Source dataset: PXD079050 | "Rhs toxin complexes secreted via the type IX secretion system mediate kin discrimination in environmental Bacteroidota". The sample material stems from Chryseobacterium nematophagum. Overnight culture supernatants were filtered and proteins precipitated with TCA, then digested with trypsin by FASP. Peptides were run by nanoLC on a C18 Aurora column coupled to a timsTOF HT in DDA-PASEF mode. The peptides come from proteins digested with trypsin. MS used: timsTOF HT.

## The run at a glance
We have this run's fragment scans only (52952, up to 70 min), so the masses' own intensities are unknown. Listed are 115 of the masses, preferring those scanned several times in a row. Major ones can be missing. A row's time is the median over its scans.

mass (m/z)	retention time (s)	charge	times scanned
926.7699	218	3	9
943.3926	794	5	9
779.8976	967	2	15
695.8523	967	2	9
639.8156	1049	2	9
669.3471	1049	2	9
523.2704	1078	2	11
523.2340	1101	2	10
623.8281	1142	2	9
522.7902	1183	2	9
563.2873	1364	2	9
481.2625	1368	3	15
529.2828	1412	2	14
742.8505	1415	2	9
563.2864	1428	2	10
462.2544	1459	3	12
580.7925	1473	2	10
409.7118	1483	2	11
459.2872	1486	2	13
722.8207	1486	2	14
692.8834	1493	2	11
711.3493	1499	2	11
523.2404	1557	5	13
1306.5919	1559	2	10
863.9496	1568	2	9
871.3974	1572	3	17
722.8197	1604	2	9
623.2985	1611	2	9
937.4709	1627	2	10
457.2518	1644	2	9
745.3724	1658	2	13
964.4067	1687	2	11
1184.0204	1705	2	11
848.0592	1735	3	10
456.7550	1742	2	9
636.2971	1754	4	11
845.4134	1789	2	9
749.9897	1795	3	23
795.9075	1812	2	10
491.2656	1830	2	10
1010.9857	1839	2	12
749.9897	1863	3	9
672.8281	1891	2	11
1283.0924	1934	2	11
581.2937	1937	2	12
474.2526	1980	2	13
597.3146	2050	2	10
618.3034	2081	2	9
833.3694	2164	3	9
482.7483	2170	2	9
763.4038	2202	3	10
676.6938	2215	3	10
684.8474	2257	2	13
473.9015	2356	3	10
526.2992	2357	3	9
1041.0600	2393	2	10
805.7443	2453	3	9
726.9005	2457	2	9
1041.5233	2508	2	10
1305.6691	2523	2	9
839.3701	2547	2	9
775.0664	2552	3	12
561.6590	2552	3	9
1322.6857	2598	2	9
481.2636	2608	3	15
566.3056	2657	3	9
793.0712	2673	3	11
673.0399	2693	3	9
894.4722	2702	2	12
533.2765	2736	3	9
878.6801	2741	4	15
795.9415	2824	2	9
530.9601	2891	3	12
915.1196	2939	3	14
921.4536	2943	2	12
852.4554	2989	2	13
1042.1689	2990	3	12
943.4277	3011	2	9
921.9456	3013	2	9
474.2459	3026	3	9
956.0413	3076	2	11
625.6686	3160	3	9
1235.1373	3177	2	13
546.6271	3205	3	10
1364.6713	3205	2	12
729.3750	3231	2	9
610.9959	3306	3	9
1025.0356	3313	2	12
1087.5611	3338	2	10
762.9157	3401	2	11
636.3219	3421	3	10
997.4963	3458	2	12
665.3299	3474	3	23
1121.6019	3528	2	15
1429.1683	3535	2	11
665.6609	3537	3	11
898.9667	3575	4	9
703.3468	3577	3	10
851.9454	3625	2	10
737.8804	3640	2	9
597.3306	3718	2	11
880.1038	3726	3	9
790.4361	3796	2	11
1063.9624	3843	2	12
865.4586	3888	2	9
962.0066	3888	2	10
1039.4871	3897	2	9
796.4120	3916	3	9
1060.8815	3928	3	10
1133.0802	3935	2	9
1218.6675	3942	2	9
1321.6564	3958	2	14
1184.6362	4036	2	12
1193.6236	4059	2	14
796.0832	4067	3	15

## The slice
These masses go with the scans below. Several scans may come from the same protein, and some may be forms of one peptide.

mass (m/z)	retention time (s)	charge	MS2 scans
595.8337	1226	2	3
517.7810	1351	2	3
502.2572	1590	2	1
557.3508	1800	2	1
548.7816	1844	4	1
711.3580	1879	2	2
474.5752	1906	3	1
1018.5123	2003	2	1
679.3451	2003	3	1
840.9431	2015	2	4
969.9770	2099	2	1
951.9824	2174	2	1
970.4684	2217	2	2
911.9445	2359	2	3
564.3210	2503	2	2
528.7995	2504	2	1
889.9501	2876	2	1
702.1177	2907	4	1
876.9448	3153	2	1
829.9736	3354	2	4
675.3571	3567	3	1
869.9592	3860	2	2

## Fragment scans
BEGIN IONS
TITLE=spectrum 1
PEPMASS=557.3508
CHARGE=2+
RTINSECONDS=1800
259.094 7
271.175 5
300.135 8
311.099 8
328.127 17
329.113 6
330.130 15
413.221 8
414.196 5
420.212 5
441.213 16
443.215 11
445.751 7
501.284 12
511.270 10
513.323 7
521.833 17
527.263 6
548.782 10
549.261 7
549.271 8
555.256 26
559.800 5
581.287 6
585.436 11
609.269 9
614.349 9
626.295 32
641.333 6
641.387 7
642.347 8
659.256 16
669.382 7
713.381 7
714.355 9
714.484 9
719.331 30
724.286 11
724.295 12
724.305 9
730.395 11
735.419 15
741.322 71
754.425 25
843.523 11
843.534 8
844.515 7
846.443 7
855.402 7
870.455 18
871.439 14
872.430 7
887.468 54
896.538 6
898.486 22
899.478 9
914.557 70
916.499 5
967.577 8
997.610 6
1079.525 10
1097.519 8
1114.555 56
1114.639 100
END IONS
Fragment matches:
mz,ion
585.436,y5
714.484,y6
843.523,y7
914.557,y8
521.833,y9++
271.175,b3
642.347,b6
967.577,b9
896.538,y8-H2O
513.323,y9-NH3++
614.349,a6
Best candidate: AKAEEIIIVK (99%)
From: Aminodeoxychorismate lyase (D1631_03875, A0A3M7TC48)

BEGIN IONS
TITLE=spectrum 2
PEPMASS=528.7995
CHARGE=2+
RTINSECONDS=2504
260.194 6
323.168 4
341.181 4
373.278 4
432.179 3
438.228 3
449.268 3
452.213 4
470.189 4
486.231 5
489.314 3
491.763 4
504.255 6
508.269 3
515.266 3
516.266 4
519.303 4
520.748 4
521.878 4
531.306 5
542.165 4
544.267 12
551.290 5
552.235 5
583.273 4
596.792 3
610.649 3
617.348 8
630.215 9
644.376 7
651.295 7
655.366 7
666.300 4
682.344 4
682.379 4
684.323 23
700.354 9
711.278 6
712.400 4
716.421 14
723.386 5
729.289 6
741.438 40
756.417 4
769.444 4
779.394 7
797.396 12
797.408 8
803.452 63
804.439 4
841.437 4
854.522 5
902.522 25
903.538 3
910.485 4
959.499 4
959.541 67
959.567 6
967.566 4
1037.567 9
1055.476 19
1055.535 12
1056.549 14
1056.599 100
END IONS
Fragment matches:
mz,ion
260.194,y2
373.278,y3
617.348,y5
716.421,y6
803.452,y7
902.522,y8
959.541,y9
341.181,b4
684.323,b7
797.408,b8
910.485,b9
323.168,b4-H2O
551.290,b6-H2O
666.300,b7-H2O
779.394,b8-H2O
1056.599,prec
Best candidate: PGVSVEDIIK (99%)
From: CoA transferase subunit B (D1631_12930, A0A3M7TGR5)

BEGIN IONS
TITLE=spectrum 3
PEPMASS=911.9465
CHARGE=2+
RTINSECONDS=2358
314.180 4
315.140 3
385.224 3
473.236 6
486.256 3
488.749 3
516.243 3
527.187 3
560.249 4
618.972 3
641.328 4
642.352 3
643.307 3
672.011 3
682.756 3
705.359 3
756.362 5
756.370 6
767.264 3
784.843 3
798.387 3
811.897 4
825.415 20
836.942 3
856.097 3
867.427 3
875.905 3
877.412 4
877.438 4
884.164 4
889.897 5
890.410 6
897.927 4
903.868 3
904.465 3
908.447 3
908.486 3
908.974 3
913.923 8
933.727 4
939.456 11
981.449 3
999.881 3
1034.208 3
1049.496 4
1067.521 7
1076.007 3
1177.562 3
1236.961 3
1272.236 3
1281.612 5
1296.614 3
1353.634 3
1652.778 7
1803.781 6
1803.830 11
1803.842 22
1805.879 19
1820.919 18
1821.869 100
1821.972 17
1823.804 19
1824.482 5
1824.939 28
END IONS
Fragment matches:
mz,ion
473.236,y3
641.328,y5
825.415,y7
939.456,y8
1067.521,y9
756.370,b6
1049.496,y9-H2O
981.449,b8-NH3
Best candidate: LDWQNVQNPSPAYYK (90%)
From: TonB-dependent receptor (D1631_02180, A0A3M7TD79)

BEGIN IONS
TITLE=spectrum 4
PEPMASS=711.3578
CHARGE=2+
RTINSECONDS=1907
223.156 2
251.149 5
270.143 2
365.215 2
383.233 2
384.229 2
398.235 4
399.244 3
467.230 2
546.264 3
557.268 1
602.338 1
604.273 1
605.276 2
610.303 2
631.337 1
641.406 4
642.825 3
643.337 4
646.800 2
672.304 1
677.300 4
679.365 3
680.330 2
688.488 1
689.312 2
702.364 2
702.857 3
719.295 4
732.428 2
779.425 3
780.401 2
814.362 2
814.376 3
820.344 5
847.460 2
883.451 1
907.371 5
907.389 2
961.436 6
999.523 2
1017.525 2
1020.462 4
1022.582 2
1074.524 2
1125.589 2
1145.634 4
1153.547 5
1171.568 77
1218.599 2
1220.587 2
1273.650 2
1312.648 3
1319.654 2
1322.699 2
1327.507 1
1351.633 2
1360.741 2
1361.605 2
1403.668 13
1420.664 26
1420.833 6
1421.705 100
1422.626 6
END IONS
Fragment matches:
mz,ion
546.264,y5
677.300,y6
814.362,y7
961.436,y8
1074.524,y9
1171.568,y10
642.825,y11++
251.149,b2
1153.547,y10-H2O
223.156,a2
702.364,prec-H2O++
702.857,prec-NH3++
1421.705,prec
Best candidate: HIPIFHMEAGNR (99%)
From: UDP-N-acetylglucosamine 2-epimerase (Non-hydrolyzing) (D1632_06620, A0A3M7LCR1)
Apparently also in the isolation window: ISSILSTDANDER, charge 2, m/z 710.85; its peaks: y5 604.273, y6 719.295, y7 820.344, y8 907.371, y9 1020.462

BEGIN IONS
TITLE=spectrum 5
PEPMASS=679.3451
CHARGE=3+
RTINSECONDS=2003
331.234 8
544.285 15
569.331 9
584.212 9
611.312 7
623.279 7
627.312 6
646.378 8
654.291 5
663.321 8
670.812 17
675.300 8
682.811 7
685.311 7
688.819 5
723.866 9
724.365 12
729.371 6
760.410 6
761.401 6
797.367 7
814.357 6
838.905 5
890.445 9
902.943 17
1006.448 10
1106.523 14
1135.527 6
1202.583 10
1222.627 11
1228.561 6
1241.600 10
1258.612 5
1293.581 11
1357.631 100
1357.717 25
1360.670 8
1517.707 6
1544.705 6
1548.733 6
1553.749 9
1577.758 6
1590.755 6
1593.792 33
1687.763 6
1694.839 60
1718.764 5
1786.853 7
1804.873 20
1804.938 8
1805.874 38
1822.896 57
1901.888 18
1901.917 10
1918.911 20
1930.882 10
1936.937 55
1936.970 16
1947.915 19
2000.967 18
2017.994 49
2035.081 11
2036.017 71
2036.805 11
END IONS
Fragment matches:
mz,ion
331.234,y3
646.378,y6
761.401,y7
890.445,y8
1222.627,y11
723.866,y13++
1593.792,y14
1694.839,y15
1822.896,y16
1936.937,y17
1590.755,b14
1804.873,y16-H2O
1805.874,y16-NH3
902.943,y16-H2O++
1687.763,b15-H2O
2036.017,prec
724.365,y13++ M+1
Best candidate: VNQTFSHFGKEDSIDLAK (99%)
From: Aminodeoxychorismate lyase (D1631_03875, A0A3M7TC48)

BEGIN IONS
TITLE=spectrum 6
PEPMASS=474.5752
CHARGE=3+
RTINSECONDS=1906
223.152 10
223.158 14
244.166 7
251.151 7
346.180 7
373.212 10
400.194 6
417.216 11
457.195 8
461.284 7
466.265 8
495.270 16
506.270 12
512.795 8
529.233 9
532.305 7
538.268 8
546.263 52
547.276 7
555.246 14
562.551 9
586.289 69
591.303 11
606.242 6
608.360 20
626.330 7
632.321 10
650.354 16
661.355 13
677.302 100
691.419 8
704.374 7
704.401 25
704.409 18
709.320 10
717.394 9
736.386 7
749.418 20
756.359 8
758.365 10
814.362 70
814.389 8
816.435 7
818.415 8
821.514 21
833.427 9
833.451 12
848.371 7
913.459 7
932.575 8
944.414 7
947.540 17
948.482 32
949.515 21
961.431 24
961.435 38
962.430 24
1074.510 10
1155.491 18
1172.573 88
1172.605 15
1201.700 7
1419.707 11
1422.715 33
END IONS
Same neutral mass as scan 4, in a different charge state and at about the same time. The peaks in common include scan 4's b2, y5, y6, y7, y8 and y9.
Fragment matches:
mz,ion
346.180,y3
417.216,y4
546.263,y5
677.302,y6
814.362,y7
961.431,y8
1074.510,y9
586.289,y10++
251.151,b2
461.284,b4
608.360,b5
373.212,b6++
400.194,y4-NH3
529.233,y5-NH3
944.414,y8-NH3
223.158,a2
495.270,PIFH internal
962.430,y8 M+1
Best candidate: HIPIFHMEAGNR (99%)
From: UDP-N-acetylglucosamine 2-epimerase (Non-hydrolyzing) (D1632_06620, A0A3M7LCR1)

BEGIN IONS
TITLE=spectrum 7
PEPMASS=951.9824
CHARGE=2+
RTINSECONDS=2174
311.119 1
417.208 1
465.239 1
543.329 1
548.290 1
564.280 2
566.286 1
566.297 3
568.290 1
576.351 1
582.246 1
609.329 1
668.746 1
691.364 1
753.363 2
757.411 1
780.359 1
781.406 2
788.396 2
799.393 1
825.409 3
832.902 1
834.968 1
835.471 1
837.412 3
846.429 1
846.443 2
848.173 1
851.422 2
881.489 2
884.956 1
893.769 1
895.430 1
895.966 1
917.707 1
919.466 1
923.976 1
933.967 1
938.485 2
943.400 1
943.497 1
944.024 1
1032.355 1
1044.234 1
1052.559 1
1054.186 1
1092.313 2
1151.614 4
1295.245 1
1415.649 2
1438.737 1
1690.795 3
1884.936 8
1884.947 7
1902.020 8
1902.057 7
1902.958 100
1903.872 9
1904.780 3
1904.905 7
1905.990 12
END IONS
Fragment matches:
mz,ion
825.409,y7
938.485,y8
1151.614,y10
1438.737,y13
788.396,y14++
1690.795,y15
895.430,y16++
465.239,b4
566.297,b5
851.422,b8
548.290,b5-H2O
417.208,b8-H2O++
1902.958,prec
Best candidate: IVDHTADVNLTYSDIAR (90%)
From: UDP-N-acetylglucosamine 2-epimerase (Non-hydrolyzing) (D1632_06620, A0A3M7LCR1)

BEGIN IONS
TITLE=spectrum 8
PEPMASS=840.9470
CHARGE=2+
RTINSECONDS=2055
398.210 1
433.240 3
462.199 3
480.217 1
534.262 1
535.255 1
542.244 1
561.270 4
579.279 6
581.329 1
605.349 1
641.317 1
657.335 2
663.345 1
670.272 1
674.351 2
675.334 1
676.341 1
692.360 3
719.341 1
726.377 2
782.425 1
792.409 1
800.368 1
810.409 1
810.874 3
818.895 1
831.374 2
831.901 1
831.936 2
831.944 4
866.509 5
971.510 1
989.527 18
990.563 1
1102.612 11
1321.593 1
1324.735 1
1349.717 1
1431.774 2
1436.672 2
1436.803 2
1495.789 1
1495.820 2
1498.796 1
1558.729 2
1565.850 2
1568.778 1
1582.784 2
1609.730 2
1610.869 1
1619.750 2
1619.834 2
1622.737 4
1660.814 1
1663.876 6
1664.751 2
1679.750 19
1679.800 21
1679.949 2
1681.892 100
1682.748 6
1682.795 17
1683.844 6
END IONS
Fragment matches:
mz,ion
433.240,y4
989.527,y10
1102.612,y11
480.217,b4
579.279,b5
692.360,b6
1349.717,b13
971.510,y10-H2O
462.199,b4-H2O
561.270,b5-H2O
674.351,b6-H2O
675.334,b6-NH3
831.936,prec-H2O++
Best candidate: YSQTVLPSGTTITQGK (90%)
From: Catalase (D1631_08225, A0A3M7TI88)

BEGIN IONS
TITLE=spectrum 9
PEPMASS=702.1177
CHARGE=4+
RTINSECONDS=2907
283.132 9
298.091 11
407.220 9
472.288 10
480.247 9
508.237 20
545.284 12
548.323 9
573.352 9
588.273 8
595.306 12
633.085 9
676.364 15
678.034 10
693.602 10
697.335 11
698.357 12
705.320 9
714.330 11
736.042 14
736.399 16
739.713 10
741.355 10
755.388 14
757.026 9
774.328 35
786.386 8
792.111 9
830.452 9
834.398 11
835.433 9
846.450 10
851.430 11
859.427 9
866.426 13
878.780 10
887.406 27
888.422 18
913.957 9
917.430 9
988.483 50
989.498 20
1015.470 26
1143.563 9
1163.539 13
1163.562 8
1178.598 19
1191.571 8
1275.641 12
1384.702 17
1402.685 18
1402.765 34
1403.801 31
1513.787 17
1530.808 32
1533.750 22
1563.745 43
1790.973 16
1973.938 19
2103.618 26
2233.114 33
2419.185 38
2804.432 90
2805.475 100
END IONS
Fragment matches:
mz,ion
736.399,y6
851.430,y7
988.483,y8
1402.685,y12
1530.808,y13
1790.973,y15
678.034,y17+++
774.328,b6
887.406,b7
1015.470,b8
508.237,b8++
1275.641,b10
2233.114,b18
834.398,y7-NH3
588.273,y10-NH3++
1384.702,y12-H2O
1513.787,y13-NH3
Best candidate: MEMRPEIQFLKPLGFHDYNALQK (90%)
From: UDP-N-acetylglucosamine 2-epimerase (Non-hydrolyzing) (D1632_06620, A0A3M7LCR1)

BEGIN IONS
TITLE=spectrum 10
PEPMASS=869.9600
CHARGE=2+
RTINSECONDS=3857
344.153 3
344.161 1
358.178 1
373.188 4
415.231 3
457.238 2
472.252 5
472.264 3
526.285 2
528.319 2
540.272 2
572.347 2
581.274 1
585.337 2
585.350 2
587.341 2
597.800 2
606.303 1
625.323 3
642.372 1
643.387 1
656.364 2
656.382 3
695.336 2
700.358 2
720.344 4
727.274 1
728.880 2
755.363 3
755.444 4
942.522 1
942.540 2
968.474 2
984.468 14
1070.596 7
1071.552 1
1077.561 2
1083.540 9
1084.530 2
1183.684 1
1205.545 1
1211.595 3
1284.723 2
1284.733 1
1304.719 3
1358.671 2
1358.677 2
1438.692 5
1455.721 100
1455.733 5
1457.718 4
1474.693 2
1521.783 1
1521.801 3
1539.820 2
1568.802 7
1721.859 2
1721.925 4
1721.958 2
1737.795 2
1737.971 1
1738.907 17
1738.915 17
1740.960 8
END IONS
Fragment matches:
mz,ion
625.323,y5
984.468,y8
1083.540,y9
1211.595,y10
606.303,y10++
1358.671,y11
1455.721,y12
1568.802,y13
528.319,b5
656.382,b6
755.444,b7
1438.692,y12-NH3
1738.907,prec
373.188,PFQ internal
415.231,GIPF internal
472.252,PFQV internal
585.337,PFQVI internal
Best candidate: LGIPFQVIDMSDLYK (99%)
From: tRNA-specific 2-thiouridylase MnmA (mnmA, A0A3M7LFG4)

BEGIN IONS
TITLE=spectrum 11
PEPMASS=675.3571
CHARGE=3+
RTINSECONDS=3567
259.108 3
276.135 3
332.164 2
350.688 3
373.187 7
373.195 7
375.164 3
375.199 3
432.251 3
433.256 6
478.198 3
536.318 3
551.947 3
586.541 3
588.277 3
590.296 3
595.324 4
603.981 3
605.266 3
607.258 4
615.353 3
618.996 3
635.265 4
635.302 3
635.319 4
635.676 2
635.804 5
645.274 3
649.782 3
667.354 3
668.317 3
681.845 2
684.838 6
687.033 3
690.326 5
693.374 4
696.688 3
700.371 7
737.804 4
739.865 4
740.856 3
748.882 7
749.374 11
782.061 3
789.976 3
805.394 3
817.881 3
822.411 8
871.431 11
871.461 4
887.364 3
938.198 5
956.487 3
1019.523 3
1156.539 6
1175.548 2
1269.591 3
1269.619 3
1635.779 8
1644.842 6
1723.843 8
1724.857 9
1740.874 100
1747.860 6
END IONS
Relative to scan 10, this peptide measures about 285.14 Da heavier. Moved by the same mass, divided by the ion's charge: scan 10's y8 to 1269.619 (y10 here), y10++ to 748.882 (y12++ here), y12 to 1740.874 (y14 here).
Fragment matches:
mz,ion
432.251,y3
595.324,y4
1156.539,y9
1269.619,y10
635.319,y10++
684.838,y11++
748.882,y12++
822.411,y13++
1740.874,y14
739.865,y12-H2O++
1723.843,y14-NH3
276.135,FQ internal
373.187,PFQ internal
700.371,PFQVID internal
1724.857,y14-NH3 M+1
Best candidate: LGIPFQVIDMSDLYKER (99%)
From: tRNA-specific 2-thiouridylase MnmA (mnmA, A0A3M7LFG4)

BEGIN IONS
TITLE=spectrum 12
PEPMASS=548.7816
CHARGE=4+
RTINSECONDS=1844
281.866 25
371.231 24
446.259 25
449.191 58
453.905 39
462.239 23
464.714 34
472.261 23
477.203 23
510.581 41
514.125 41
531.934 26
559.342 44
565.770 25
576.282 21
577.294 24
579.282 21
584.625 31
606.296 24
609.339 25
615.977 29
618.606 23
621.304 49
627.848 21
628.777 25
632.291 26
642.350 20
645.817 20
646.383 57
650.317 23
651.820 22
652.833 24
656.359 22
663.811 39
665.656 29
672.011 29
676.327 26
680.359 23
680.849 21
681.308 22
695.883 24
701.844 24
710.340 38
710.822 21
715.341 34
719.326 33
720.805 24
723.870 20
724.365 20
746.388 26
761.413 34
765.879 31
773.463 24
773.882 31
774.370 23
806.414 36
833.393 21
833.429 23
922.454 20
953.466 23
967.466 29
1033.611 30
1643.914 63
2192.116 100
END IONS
Against scan 5, the neutral mass is about 156.08 Da heavier. Recurring here: scan 5's y6, y7 and y13++.
Fragment matches:
mz,ion
446.259,y4
559.342,y5
646.383,y6
761.413,y7
680.359,y12++
453.905,y12+++
723.870,y13++
531.934,y14+++
746.388,b6
833.429,b7
773.882,b13++
621.304,b16+++
715.341,y13-NH3++
953.466,b8-NH3
579.282,b10-NH3++
922.454,b16-H2O++
2192.116,prec
462.239,FGKE internal
Best candidate: RVNQTFSHFGKEDSIDLAK (90%)
From: Aminodeoxychorismate lyase (D1631_03875, A0A3M7TC48)

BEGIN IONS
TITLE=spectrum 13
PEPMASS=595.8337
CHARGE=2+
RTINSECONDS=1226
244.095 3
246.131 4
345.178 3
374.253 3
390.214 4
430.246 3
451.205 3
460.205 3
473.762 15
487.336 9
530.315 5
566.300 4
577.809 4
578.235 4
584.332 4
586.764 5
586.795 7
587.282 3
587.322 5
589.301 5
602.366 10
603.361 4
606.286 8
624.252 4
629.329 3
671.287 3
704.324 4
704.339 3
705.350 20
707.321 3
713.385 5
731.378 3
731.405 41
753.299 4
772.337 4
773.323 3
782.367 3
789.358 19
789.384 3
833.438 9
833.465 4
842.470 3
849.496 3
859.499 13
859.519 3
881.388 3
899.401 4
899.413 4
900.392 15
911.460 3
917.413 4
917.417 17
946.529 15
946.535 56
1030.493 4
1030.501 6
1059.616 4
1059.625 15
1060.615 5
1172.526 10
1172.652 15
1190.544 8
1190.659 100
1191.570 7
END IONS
Fragment matches:
mz,ion
374.253,y3
487.336,y4
602.366,y5
731.405,y6
859.499,y7
430.246,y7++
946.529,y8
473.762,y8++
1059.616,y9
530.315,y9++
589.301,b5
704.324,b6
713.385,y6-H2O
842.470,y7-NH3
587.322,prec-NH3++
1190.659,prec
345.178,SKE internal
460.205,SKED internal
1060.615,y9 M+1
Best candidate: MLSKEDIAKR (99%)
From: CoA transferase subunit B (D1631_12930, A0A3M7TGR5)

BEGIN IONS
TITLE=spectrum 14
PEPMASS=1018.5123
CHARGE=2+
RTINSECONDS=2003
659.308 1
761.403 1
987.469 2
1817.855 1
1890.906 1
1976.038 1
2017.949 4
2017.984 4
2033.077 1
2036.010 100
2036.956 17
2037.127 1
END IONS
Fragment matches:
mz,ion
761.403,y7
659.308,b6-H2O
2036.010,prec
Best candidate: VNQTFSHFGKEDSIDLAK (60%)
From: Aminodeoxychorismate lyase (D1631_03875, A0A3M7TC48), if the peptide is right

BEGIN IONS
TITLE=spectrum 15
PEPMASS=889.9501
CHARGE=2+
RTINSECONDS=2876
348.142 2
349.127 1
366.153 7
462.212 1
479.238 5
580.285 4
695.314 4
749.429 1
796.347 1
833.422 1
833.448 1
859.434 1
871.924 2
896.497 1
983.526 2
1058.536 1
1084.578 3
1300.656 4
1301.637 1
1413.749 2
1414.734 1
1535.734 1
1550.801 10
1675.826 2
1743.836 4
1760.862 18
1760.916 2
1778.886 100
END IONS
Fragment matches:
mz,ion
749.429,y6
896.497,y7
983.526,y8
1084.578,y9
1300.656,y11
1413.749,y12
1550.801,y13
366.153,b3
479.238,b4
580.285,b5
695.314,b6
796.347,b7
348.142,b3-H2O
349.127,b3-NH3
462.212,b4-NH3
1778.886,prec
Best candidate: NNHITDTSFSNLLFR (99%)
From: Aminodeoxychorismate lyase (D1631_03875, A0A3M7TC48)

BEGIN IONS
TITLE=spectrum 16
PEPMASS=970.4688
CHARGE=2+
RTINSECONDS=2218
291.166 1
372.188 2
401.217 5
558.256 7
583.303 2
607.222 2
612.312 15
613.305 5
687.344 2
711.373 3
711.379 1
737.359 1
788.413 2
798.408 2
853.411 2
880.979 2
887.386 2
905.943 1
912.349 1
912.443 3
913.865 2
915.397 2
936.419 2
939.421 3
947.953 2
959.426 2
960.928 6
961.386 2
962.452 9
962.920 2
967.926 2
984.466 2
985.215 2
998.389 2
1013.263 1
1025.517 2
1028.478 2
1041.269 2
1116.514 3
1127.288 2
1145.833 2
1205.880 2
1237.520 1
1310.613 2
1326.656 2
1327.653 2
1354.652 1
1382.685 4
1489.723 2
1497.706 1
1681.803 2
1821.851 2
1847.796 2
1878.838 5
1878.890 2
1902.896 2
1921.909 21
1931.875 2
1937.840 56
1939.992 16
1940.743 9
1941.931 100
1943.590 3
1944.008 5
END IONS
Fragment matches:
mz,ion
401.217,y3
612.312,y5
711.379,y6
798.408,y7
912.443,y8
1382.685,y12
1497.706,y13
905.943,y16++
372.188,b3
558.256,b5
915.397,b8
1028.478,b9
1310.613,b12-H2O
Best candidate: EKNAN[Deamidated]GNWLNSVPNPER (90%)
From: Extracellular endo-alpha-(1->5)-L-arabinanase C-terminal domain-containing protein (D1632_10885, A0A3M7LEZ5)

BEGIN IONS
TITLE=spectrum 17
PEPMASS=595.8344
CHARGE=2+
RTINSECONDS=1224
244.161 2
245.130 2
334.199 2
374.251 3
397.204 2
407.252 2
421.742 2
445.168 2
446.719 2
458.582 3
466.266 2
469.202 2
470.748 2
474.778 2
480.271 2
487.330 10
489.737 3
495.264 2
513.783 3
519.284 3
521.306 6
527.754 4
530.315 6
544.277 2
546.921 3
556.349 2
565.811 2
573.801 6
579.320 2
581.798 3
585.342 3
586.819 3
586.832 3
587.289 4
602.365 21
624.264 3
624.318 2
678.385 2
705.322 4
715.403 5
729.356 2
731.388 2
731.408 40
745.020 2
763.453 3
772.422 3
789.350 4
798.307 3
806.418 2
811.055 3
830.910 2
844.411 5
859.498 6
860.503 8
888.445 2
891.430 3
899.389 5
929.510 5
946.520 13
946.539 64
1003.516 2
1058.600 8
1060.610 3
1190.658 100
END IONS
The same precursor as scan 13 and at about the same time. The peaks in common include that scan's y3, y4, y5, y6, y7, y8 and y9++.
Fragment matches:
mz,ion
374.251,y3
487.330,y4
602.365,y5
731.408,y6
859.498,y7
946.539,y8
530.315,y9++
245.130,b2
888.445,b8
585.342,y5-NH3
421.742,y7-NH3++
929.510,y8-NH3
521.306,y9-H2O++
586.832,prec-H2O++
1190.658,prec
Best candidate: MLSKEDIAKR (99%)
From: CoA transferase subunit B (D1631_12930, A0A3M7TGR5)

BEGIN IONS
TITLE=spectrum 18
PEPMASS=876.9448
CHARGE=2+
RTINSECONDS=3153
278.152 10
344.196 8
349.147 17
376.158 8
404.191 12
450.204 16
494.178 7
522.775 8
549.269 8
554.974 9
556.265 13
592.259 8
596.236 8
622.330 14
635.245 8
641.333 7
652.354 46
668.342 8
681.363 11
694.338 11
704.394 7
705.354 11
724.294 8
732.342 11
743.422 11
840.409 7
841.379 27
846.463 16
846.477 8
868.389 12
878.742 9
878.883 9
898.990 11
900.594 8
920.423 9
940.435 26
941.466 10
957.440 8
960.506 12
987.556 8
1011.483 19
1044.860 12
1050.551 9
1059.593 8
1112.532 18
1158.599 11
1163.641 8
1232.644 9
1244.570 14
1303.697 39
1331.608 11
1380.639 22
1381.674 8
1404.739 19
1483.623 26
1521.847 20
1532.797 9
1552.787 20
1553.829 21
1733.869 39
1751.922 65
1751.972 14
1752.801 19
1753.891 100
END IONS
Fragment matches:
mz,ion
846.463,y7
960.506,y8
1059.593,y9
1303.697,y11
652.354,y11++
1404.739,y12
349.147,b3
450.204,b4
Best candidate: NSFTPFVNLTQSELR (90%)
From: TonB-dependent receptor (D1631_02180, A0A3M7TD79)

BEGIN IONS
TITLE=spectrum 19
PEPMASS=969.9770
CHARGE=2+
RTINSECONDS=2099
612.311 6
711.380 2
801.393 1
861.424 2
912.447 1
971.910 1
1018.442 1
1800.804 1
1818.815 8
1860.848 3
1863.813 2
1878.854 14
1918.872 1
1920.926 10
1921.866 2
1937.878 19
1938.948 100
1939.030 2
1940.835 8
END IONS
Relative to scan 16, this peptide measures about 0.98 Da lighter. Shared peaks include scan 16's y5, y6 and y8.
Fragment matches:
mz,ion
612.311,y5
711.380,y6
912.447,y8
1938.948,prec
Best candidate: EKNANGNWLNSVPNPER (60%)
From: Extracellular endo-alpha-(1->5)-L-arabinanase C-terminal domain-containing protein (D1632_10885, A0A3M7LEZ5), if the peptide is right

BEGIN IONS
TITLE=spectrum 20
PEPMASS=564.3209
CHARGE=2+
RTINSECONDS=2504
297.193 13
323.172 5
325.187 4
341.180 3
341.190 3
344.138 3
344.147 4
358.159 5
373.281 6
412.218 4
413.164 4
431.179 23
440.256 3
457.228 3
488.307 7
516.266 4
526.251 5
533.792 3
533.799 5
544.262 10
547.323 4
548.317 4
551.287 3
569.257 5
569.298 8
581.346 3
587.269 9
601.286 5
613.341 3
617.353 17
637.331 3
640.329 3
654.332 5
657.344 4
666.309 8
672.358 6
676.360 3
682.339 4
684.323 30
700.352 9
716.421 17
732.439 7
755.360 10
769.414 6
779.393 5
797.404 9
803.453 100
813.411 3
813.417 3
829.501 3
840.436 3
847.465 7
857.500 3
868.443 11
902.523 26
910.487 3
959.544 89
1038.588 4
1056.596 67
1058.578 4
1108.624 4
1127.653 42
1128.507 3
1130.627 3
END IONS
Compared with scan 2, this peptide measures about 71.04 Da heavier. The peaks in common include that scan's y3, y5, y6, y7, y8 and y9. Shifted by that mass: that scan's b4 to 412.218 (b5 here), b7 to 755.360 (b8 here), b8 to 868.443 (b9 here).
Fragment matches:
mz,ion
373.281,y3
488.307,y4
617.353,y5
716.421,y6
803.453,y7
902.523,y8
959.544,y9
1056.596,y10
325.187,b4
412.218,b5
640.329,b7
755.360,b8
868.443,b9
1038.588,y10-H2O
297.193,a4
341.180,PGVS internal
344.147,VED internal
358.159,EDI internal
431.179,SVED internal
457.228,VEDI internal
569.298,PGVSVE internal
Best candidate: APGVSVEDIIK (99%)
From: CoA transferase subunit B (D1631_12930, A0A3M7TGR5)

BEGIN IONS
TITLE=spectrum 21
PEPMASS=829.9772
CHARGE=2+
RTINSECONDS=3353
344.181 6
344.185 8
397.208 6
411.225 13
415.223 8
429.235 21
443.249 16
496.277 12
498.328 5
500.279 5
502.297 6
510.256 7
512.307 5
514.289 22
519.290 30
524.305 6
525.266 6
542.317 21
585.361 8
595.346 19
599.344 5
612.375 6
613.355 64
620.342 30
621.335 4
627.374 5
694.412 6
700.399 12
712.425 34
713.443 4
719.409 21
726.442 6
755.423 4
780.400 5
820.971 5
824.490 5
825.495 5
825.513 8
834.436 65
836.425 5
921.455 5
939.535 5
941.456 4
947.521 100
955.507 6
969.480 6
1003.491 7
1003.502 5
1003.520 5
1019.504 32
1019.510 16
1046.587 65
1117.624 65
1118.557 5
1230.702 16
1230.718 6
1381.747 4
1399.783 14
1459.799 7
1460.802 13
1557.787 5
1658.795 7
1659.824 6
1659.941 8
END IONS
Fragment matches:
mz,ion
519.290,y5
620.342,y6
719.409,y7
834.436,y8
947.521,y9
1046.587,y10
1117.624,y11
1230.702,y12
1460.802,y14
429.235,b4
542.317,b5
613.355,b6
712.425,b7
825.513,b8
411.225,b4-H2O
524.305,b5-H2O
595.346,b6-H2O
694.412,b7-H2O
585.361,a6
820.971,prec-H2O++
344.181,TEL internal
443.249,VTEL internal
Best candidate: VVTELAVLDVTPAGFK (99%)
From: CoA transferase subunit B (D1631_12930, A0A3M7TGR5)

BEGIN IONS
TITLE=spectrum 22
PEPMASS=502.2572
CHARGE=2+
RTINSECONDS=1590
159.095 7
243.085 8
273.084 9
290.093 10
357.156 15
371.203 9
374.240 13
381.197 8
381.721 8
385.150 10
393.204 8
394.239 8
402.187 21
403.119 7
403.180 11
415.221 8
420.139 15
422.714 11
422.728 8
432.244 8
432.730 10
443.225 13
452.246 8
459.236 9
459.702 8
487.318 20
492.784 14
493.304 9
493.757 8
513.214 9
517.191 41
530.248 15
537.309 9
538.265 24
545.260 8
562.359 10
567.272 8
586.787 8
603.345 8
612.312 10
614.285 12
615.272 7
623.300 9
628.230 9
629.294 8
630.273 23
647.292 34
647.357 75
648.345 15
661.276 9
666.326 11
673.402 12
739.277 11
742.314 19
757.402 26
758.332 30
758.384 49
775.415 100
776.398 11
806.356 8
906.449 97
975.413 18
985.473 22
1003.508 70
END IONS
Fragment matches: nothing assigned
Best candidate: no confident match

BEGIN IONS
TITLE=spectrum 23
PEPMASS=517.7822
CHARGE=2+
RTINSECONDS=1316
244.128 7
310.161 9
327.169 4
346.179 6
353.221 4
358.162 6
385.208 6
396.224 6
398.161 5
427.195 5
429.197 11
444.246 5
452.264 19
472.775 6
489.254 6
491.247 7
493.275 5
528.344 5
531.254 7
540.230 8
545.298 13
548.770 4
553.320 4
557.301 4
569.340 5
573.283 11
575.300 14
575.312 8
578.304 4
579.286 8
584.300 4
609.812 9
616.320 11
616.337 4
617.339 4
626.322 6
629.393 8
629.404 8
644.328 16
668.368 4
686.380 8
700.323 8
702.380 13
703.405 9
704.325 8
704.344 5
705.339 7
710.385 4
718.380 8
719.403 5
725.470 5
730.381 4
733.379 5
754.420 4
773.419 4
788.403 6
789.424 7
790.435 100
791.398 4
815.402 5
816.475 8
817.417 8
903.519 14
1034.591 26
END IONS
Against scan 13, the neutral mass is about 156.10 Da lighter. Recurring here: that scan's b6. Moved by the same mass, divided by the ion's charge: scan 13's y6 to 575.300 (y5 here), y7 to 703.405 (y6 here), y8 to 790.435 (y7 here), y9 to 903.519 (y8 here), y9++ to 452.264 (y8++ here).
Fragment matches:
mz,ion
575.300,y5
703.405,y6
790.435,y7
903.519,y8
452.264,y8++
704.325,b6
817.417,b7
557.301,y5-H2O
686.380,y6-NH3
773.419,y7-NH3
789.424,a7
358.162,EDI internal
429.197,EDIA internal
Best candidate: MLSKEDIAK (99%)
From: CoA transferase subunit B (D1631_12930, A0A3M7TGR5)

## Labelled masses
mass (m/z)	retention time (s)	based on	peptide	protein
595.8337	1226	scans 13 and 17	MLSKEDIAKR	CoA transferase subunit B (A0A3M7TGR5)
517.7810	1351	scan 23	MLSKEDIAK	CoA transferase subunit B (A0A3M7TGR5)
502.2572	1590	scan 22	unknown	-
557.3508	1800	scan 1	AKAEEIIIVK	Aminodeoxychorismate lyase (A0A3M7TC48)
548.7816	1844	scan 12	RVNQTFSHFGKEDSIDLAK	Aminodeoxychorismate lyase (A0A3M7TC48)
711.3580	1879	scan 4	HIPIFHMEAGNR	UDP-N-acetylglucosamine 2-epimerase (Non-hydrolyzing) (A0A3M7LCR1)
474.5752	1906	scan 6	HIPIFHMEAGNR	UDP-N-acetylglucosamine 2-epimerase (Non-hydrolyzing) (A0A3M7LCR1)
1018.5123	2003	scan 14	VNQTFSHFGKEDSIDLAK (uncertain)	Aminodeoxychorismate lyase (A0A3M7TC48), if the peptide is right
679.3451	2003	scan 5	VNQTFSHFGKEDSIDLAK	Aminodeoxychorismate lyase (A0A3M7TC48)
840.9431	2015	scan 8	YSQTVLPSGTTITQGK	Catalase (A0A3M7TI88)
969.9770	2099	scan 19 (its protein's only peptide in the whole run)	EKNANGNWLNSVPNPER (uncertain)	Extracellular endo-alpha-(1->5)-L-arabinanase C-terminal domain-containing protein (A0A3M7LEZ5), if the peptide is right (rests on one peptide)
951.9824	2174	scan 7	IVDHTADVNLTYSDIAR	UDP-N-acetylglucosamine 2-epimerase (Non-hydrolyzing) (A0A3M7LCR1)
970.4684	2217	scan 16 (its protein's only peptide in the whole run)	EKNAN[Deamidated]GNWLNSVPNPER	Extracellular endo-alpha-(1->5)-L-arabinanase C-terminal domain-containing protein (A0A3M7LEZ5) (rests on one peptide)
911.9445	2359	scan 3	LDWQNVQNPSPAYYK	TonB-dependent receptor (A0A3M7TD79)
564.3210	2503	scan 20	APGVSVEDIIK	CoA transferase subunit B (A0A3M7TGR5)
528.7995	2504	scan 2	PGVSVEDIIK	CoA transferase subunit B (A0A3M7TGR5)
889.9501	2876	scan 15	NNHITDTSFSNLLFR	Aminodeoxychorismate lyase (A0A3M7TC48)
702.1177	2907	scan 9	MEMRPEIQFLKPLGFHDYNALQK	UDP-N-acetylglucosamine 2-epimerase (Non-hydrolyzing) (A0A3M7LCR1)
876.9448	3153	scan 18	NSFTPFVNLTQSELR	TonB-dependent receptor (A0A3M7TD79)
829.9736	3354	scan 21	VVTELAVLDVTPAGFK	CoA transferase subunit B (A0A3M7TGR5)
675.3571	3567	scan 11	LGIPFQVIDMSDLYKER	mnmA
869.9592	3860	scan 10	LGIPFQVIDMSDLYK	mnmA

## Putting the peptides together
- Scans 1, 5, 12 and 15: 4 peptides of Aminodeoxychorismate lyase (D1631_03875, A0A3M7TC48). These scans cover residues 24-42 and 109-133 of its 208 residues. Scan 14 may belong here too.
- Scans 2, 13, 17, 20, 21 and 23: 5 peptides of CoA transferase subunit B (D1631_12930, A0A3M7TGR5). These scans cover residues 1-10, 170-185 and 190-200 of its 217 residues.
- Scans 3 and 18: 2 peptides of TonB-dependent receptor (D1631_02180, A0A3M7TD79). These scans cover residues 380-394 and 850-864 of its 955 residues.
- Scans 4, 6, 7 and 9: 3 peptides of UDP-N-acetylglucosamine 2-epimerase (Non-hydrolyzing) (D1632_06620, A0A3M7LCR1). These scans cover residues 113-124, 138-154 and 253-275 of its 379 residues.
- Scans 10 and 11: 2 peptides of tRNA-specific 2-thiouridylase MnmA (mnmA, A0A3M7LFG4). These scans cover residues 62-78 of its 395 residues.